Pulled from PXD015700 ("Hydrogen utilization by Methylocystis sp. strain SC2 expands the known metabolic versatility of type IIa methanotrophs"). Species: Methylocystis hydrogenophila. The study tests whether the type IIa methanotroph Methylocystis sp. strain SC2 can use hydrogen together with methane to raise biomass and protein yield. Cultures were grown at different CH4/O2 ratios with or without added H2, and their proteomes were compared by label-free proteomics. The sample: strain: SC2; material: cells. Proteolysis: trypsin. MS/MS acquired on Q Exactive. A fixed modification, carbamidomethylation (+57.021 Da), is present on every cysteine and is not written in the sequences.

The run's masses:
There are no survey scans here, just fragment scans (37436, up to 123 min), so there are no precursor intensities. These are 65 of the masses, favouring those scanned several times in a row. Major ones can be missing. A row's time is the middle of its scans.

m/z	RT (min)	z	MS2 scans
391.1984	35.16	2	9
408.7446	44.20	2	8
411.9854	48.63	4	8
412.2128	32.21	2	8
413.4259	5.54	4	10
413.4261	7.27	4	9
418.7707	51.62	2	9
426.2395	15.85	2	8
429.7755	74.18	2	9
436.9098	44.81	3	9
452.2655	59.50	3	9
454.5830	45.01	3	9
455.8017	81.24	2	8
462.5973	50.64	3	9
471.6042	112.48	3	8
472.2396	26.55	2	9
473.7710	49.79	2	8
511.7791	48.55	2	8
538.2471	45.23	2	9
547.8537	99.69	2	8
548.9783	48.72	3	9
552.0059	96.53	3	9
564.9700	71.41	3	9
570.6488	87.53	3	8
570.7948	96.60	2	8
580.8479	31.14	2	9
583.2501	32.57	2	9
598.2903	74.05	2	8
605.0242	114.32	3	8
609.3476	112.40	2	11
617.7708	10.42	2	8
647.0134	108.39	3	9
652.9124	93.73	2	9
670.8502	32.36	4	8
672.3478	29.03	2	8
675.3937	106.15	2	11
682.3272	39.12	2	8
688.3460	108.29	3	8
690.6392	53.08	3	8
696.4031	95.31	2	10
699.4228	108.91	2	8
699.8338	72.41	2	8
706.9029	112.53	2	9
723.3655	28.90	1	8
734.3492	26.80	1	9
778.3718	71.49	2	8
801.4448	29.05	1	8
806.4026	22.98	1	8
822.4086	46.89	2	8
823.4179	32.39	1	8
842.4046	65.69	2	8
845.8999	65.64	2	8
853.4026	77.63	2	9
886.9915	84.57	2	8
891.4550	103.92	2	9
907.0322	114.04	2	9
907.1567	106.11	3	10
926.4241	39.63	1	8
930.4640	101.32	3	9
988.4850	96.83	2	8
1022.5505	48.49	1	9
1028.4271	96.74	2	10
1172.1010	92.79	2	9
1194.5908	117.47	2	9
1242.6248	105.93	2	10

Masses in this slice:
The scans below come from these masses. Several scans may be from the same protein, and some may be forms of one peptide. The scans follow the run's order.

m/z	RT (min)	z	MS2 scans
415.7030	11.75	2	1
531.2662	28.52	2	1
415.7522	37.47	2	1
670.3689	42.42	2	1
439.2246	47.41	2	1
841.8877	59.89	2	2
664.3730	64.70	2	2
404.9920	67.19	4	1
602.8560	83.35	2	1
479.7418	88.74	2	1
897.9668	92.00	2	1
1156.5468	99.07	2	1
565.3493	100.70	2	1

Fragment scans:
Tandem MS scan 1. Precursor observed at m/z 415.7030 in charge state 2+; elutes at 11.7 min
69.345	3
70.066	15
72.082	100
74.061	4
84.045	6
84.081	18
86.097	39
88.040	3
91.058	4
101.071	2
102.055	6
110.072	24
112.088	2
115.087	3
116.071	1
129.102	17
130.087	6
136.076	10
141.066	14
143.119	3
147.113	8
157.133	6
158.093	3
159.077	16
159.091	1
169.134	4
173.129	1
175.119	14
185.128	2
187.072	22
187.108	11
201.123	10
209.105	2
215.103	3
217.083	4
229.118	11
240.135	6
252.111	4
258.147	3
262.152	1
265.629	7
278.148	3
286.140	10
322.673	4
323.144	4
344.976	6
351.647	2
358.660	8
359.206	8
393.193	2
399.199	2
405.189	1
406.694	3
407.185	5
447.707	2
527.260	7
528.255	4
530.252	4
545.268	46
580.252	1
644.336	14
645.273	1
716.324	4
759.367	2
Peptide candidates:
1) ADVEGPSR: firm
Identified fragments: y1 175.12; y2 262.15; y3 359.21; y5 545.27; y6 644.34; y6²⁺ 322.67; y7 759.37; b2 187.07; b3 286.14; y1-NH3 158.09; y4-NH3 399.20; y5-H2O 527.26; a2 159.08; a3 258.15; p-H2O²⁺ 406.69; internal DV-CO 187.11; internal VE-CO 201.12; internal DV 215.10; internal VE 229.12; imm(P) 70.07; imm(V) 72.08; imm(E-H2O) 84.05; imm(D) 88.04; imm(E) 102.06; imm(R-NH3) 112.09

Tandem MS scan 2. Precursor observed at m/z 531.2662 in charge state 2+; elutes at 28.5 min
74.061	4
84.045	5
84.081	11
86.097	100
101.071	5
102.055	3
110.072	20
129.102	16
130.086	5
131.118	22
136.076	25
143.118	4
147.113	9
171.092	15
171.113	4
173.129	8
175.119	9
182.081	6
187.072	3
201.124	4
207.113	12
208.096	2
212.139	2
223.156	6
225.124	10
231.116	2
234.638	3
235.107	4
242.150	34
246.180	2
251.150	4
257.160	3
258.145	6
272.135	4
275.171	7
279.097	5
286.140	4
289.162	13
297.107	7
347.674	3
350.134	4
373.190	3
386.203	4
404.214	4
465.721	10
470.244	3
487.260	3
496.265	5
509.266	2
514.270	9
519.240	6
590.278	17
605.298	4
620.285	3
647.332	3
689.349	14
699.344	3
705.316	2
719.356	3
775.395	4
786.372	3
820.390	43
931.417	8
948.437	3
Peptide candidates:
1) IQMVADEQK: firm
Identified fragments: y1 147.11; y2 275.17; y3 404.21; y4 519.24; y5 590.28; y6 689.35; y7 820.39; y8 948.44; b2 242.15; b3 373.19; y1-H2O 129.10; y1-NH3 130.09; y2-H2O 257.16; y2-NH3 258.15; y3-H2O 386.20; y8-NH3 931.42; y8-H2O²⁺ 465.72; b2-NH3 225.12; internal VA-CO 143.12; internal VA 171.11; internal AD 187.07; internal MV 231.12; internal VAD 286.14; imm(E-H2O) 84.05; imm(K-NH3) 84.08; imm(L/I) 86.10; imm(Q) 101.07; imm(E) 102.06

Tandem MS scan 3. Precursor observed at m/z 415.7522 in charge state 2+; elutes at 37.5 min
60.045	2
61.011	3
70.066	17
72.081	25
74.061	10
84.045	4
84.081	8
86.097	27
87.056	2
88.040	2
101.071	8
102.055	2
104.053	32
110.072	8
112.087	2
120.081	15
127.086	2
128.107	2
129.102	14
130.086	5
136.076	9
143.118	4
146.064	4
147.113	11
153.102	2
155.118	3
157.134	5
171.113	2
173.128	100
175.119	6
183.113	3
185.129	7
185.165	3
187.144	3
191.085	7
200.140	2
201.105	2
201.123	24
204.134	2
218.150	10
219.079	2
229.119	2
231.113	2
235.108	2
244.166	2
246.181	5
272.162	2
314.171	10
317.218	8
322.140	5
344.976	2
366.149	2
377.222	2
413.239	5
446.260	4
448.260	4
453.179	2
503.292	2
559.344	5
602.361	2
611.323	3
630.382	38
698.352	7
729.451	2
Peptide candidates:
1) TVALEVAK: firm
Identified fragments: y1 147.11; y2 218.15; y3 317.22; y4 446.26; y5 559.34; y6 630.38; y7 729.45; b2 201.12; b3 272.16; y1-H2O 129.10; y1-NH3 130.09; y2-H2O 200.14; b2-H2O 183.11; a1 74.06; a2 173.13; a3 244.17; internal VA-CO 143.12; internal AL-CO 157.13; internal VA 171.11; internal AL 185.13; internal EV 229.12; internal ALE 314.17; internal VALE 413.24; imm(V) 72.08; imm(E-H2O) 84.05; imm(K-NH3) 84.08; imm(L/I) 86.10; imm(E) 102.06

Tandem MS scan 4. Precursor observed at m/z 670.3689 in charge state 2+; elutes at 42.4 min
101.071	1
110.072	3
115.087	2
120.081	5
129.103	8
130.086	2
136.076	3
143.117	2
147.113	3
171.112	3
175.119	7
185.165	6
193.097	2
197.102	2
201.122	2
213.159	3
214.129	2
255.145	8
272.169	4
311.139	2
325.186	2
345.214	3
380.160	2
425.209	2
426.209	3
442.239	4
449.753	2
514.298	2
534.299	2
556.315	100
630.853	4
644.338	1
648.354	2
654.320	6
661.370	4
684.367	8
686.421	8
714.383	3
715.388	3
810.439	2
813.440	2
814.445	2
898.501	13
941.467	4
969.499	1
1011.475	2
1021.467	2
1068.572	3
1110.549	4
Peptide candidates:
1) LDGRPDTLTVPR: firm
Identified fragments: y1 175.12; y2 272.17; y6 686.42; y8 898.50; y8²⁺ 449.75; y10²⁺ 556.32; b4 442.24; b6 654.32; b9 969.50; b10 1068.57; y2-NH3 255.15; b4-NH3 425.21; a2 201.12; p-H2O²⁺ 661.37; internal GR 214.13; internal DGRP 426.21

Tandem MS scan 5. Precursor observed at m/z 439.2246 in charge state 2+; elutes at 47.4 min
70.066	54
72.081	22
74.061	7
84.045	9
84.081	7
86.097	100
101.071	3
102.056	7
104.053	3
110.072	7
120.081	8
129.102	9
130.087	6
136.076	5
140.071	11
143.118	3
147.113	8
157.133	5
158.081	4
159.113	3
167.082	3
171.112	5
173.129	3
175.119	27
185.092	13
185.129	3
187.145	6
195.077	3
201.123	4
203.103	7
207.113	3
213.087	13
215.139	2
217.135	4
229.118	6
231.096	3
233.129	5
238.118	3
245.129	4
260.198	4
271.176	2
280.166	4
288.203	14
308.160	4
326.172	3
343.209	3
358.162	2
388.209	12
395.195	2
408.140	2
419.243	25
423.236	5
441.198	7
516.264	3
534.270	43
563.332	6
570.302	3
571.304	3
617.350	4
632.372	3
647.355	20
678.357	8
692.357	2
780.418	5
Peptide candidates:
1) ETLDMIR: firm
Identified fragments: y1 175.12; y2 288.20; y3 419.24; y4 534.27; y5 647.36; b2 231.10; y2-NH3 271.18; y4-H2O 516.26; b2-H2O 213.09; b3-H2O 326.17; b4-H2O 441.20; a1 102.06; a2 203.10; internal TL-CO 187.15; internal LD-CO 201.12; internal TL 215.14; internal LD 229.12; imm(T) 74.06; imm(E-H2O) 84.05; imm(L/I) 86.10; imm(M) 104.05

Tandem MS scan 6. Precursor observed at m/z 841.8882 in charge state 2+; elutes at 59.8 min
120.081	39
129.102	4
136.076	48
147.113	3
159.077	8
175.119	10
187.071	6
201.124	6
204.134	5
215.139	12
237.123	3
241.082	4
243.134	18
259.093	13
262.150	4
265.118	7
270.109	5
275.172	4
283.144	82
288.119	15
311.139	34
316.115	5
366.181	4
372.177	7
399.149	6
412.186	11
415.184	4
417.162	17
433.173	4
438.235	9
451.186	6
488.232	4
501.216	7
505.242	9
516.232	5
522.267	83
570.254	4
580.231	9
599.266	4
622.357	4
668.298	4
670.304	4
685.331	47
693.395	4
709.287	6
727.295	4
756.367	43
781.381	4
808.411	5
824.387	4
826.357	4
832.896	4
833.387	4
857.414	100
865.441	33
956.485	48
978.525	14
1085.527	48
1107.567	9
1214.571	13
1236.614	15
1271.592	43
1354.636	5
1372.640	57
Peptide candidates: none found

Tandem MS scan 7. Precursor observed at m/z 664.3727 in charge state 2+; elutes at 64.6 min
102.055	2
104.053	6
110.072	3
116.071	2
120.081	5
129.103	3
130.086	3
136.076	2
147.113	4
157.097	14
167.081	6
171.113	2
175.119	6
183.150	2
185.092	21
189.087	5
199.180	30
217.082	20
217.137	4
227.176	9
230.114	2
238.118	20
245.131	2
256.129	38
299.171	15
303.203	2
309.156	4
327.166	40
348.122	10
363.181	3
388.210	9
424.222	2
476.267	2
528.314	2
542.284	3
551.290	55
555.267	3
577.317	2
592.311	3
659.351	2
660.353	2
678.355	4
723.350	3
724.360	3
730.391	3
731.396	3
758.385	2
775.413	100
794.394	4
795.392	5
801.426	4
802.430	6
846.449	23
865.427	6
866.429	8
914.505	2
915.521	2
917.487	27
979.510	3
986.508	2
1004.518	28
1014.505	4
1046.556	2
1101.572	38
Peptide candidates:
1) LIPSAAPTTLGMR: firm
Identified fragments: y1 175.12; y3 363.18; y4 476.27; y5 577.32; y6 678.36; y7 775.41; y7²⁺ 388.21; y8 846.45; y9 917.49; y10 1004.52; y11 1101.57; y11²⁺ 551.29; b2 227.18; y6-H2O 660.35; y7-NH3 758.39; y10-H2O 986.51; y11-H2O²⁺ 542.28; a2 199.18; internal PS-CO 157.10; internal PS-H2O 167.08; internal LG 171.11; internal PS 185.09; internal SAA 230.11; internal PSA-H2O 238.12; internal PSA 256.13; internal PSAA 327.17; internal PSAAP 424.22; imm(M) 104.05
Probably co-isolated: SEMLAAMAAM(+15.99)GVK, 2+, precursor 663.32. Ions: y1 147.11; b2 217.08; y3 303.20; b3 348.12; y6 592.31; y7 723.35; y8 794.39; y9 865.43

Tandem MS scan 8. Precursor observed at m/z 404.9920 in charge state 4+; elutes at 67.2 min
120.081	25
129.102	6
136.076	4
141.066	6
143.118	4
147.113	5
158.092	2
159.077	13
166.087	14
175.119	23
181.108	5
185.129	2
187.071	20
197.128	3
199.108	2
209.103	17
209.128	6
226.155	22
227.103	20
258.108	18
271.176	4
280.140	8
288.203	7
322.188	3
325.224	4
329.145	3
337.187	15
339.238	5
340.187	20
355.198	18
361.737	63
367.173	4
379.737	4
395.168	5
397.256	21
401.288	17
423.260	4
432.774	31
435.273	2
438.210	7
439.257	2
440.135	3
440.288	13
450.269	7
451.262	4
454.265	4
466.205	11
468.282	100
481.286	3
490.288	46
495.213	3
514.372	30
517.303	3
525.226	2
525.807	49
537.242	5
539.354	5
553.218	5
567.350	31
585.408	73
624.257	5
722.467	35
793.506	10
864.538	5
Peptide candidates: no reliable match

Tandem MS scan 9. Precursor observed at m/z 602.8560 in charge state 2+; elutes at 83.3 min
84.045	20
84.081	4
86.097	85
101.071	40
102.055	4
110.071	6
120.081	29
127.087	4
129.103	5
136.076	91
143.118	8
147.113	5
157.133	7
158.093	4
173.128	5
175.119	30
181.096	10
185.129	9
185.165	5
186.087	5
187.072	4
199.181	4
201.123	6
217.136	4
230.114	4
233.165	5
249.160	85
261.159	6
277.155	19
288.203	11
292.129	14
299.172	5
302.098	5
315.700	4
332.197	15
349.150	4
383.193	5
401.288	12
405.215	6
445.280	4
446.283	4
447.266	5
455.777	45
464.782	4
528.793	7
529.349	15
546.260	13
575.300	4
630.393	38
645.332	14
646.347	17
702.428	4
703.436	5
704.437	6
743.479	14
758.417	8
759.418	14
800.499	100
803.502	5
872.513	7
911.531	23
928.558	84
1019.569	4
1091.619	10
Peptide candidates:
1) LYQGLTQLLR: firm
Identified fragments: y1 175.12; y2 288.20; y3 401.29; y4 529.35; y5 630.39; y5²⁺ 315.70; y6 743.48; y7 800.50; y8 928.56; y8²⁺ 464.78; y9 1091.62; b2 277.16; b3 405.22; y1-NH3 158.09; y8-NH3 911.53; y8-H2O²⁺ 455.78; a2 249.16; internal QG 186.09; internal TQ 230.11; internal YQ 292.13; internal QGL 299.17; internal YQG 349.15; imm(Q-NH3) 84.05; imm(L/I) 86.10; imm(Q) 101.07; imm(Y) 136.08

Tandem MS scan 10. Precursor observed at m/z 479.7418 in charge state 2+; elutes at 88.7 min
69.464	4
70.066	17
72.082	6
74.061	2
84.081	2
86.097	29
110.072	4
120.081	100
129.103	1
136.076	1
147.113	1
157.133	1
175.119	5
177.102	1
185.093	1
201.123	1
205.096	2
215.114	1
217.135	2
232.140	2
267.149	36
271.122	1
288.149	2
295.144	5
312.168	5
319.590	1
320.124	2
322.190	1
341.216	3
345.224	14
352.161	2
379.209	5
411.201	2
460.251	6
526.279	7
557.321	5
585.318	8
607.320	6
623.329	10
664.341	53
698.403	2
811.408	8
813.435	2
Peptide candidates:
1) FFGFDLGR: firm
Identified fragments: y1 175.12; y2 232.14; y3 345.22; y4 460.25; y5 607.32; y6 664.34; y7 811.41; b2 295.14; b3 352.16; y2-NH3 215.11; a2 267.15; internal FG-CO 177.10; internal FG 205.10; internal GFD 320.12; imm(L/I) 86.10; imm(F) 120.08

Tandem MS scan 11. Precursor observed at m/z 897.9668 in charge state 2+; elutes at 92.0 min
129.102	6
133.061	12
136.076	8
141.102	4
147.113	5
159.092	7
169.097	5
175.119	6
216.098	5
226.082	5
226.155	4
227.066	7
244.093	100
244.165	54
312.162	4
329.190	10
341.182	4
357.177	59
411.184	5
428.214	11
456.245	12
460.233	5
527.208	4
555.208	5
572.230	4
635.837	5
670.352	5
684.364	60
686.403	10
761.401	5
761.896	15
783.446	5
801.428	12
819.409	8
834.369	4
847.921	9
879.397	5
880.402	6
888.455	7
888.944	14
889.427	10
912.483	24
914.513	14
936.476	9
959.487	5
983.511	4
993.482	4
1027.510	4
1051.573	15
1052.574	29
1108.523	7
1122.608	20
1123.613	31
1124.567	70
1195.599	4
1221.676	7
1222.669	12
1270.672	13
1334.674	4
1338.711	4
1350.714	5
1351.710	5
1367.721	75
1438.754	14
Peptide candidates:
1) DQIAPPTINFLEPDPK: firm
Identified fragments: y1 147.11; y2 244.17; y4 456.25; y8 959.49; y11 1270.67; y11²⁺ 635.84; y12 1367.72; y12²⁺ 684.36; y13 1438.75; b2 244.09; b3 357.18; b4 428.21; y1-H2O 129.10; y2-H2O 226.16; y3-H2O 341.18; b2-H2O 226.08; b2-NH3 227.07; b4-NH3 411.18; a2 216.10; internal AP-CO 141.10; internal AP 169.10; internal PPTINF 670.35

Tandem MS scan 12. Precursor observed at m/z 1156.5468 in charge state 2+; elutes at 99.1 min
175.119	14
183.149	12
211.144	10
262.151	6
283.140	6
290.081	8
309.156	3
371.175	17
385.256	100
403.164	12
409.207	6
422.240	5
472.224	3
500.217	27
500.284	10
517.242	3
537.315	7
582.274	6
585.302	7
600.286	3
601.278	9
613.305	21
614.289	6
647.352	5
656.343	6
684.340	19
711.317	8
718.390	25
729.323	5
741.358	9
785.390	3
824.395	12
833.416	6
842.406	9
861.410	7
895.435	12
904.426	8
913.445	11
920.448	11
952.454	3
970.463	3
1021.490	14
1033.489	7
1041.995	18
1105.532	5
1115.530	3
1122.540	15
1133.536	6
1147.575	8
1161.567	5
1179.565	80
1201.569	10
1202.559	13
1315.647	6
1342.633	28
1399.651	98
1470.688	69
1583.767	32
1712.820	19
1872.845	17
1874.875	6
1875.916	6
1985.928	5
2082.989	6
Peptide candidates:
1) GATPLCELAGYGTTSDAFDPLR: firm
Identified fragments: y1 175.12; y3 385.26; y4 500.28; y5 647.35; y6 718.39; y7 833.42; y8 920.45; y9 1021.49; y10 1122.54; y11 1179.57; y12 1342.63; y13 1399.65; y14 1470.69; y15 1583.77; y16 1712.82; y17 1872.85; y18 1985.93; y19 2082.99; y19²⁺ 1042.00; b6 600.29; b7 729.32; b8 842.41; b9 913.45; b10 970.46; b11 1133.54; y19-NH3²⁺ 1033.49; b4-H2O 309.16; b5-H2O 422.24; b6-H2O 582.27; b7-H2O 711.32; b8-H2O 824.40; b9-H2O 895.44; b10-H2O 952.45; b11-H2O 1115.53; a11 1105.53; internal PL-CO 183.15; internal PL 211.14; internal CE 290.08; internal PLC 371.18; internal LCE 403.16; internal TPLC 472.22; internal PLCE 500.22; internal PLCEL 613.31; internal PLCELA 684.34

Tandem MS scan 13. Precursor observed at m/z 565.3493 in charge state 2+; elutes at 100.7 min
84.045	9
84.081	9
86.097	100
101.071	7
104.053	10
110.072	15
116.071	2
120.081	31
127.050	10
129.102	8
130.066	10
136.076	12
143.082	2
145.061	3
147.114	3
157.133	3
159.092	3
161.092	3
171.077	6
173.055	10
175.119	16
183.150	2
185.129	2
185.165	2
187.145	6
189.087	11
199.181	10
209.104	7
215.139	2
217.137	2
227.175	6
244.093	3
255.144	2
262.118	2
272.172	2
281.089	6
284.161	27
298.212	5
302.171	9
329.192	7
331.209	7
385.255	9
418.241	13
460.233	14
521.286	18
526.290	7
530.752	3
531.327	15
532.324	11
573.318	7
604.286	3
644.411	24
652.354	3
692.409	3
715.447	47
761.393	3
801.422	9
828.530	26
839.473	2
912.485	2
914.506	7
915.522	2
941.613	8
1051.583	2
Peptide candidates:
1) STLLALISGVR: firm
Identified fragments: y1 175.12; y3 331.21; y4 418.24; y5 531.33; y6 644.41; y7 715.45; y8 828.53; y9 941.61; b2 189.09; b3 302.17; b2-H2O 171.08; b3-H2O 284.16; a2 161.09; internal SG-H2O 127.05; internal SG 145.06; internal LA-CO 157.13; internal LA 185.13; internal TL-CO 187.15; internal LL-CO 199.18; internal TL 215.14; internal LL 227.18; internal LLA 298.21; imm(L/I) 86.10

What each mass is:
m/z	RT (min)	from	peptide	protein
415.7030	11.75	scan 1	ADVEGPSR	Beta-ketoacyl-[acyl-carrier-protein] synthase family protein (A0A3G8M8E1)
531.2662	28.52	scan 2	IQMVADEQK	glnE
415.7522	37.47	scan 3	TVALEVAK	Glucose 1-dehydrogenase (A0ABX6EH04)
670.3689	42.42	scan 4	LDGRPDTLTVPR	Beta-ketoacyl-[acyl-carrier-protein] synthase family protein (A0A3G8M8E1)
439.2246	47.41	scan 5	ETLDMIR	Glucose 1-dehydrogenase (A0ABX6EH04)
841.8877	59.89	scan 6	unknown	-
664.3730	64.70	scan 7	LIPSAAPTTLGMR	Beta-ketoacyl-[acyl-carrier-protein] synthase family protein (A0A3G8M8E1)
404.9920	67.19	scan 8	unknown	-
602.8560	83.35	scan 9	LYQGLTQLLR	glnE
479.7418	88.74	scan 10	FFGFDLGR	ABC transporter ATP-binding protein/permease (A0A3G8M917)
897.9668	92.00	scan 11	DQIAPPTINFLEPDPK	Beta-ketoacyl-[acyl-carrier-protein] synthase family protein (A0A3G8M8E1)
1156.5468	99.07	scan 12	GATPLCELAGYGTTSDAFDPLR	Beta-ketoacyl-[acyl-carrier-protein] synthase family protein (A0A3G8M8E1)
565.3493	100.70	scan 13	STLLALISGVR	ABC transporter ATP-binding protein/permease (A0A3G8M917)

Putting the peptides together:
- Scans 1, 4, 7, 11 and 12: 5 peptides of Beta-ketoacyl-[acyl-carrier-protein] synthase family protein (EHO51_11620, A0A3G8M8E1, Methylocystis rosea). These scans cover residues 129-153, 248-277 and 353-368 of its 406 residues.
- Scans 2 and 9: 2 peptides of Bifunctional glutamine synthetase adenylyltransferase/adenylyl-removing enzyme (glnE, A0ABX6EHD3, Methylocystis rosea). These scans cover residues 408-416 and 915-924 of its 985 residues.
- Scans 3 and 5: 2 peptides of Glucose 1-dehydrogenase (F7D13_08435, A0ABX6EH04, Methylocystis rosea). These scans cover residues 45-51 and 169-176 of its 254 residues.
- Scans 10 and 13: 2 peptides of ABC transporter ATP-binding protein/permease (EHO51_17800, A0A3G8M917, Methylocystis rosea). These scans cover residues 45-55 and 534-541 of its 910 residues.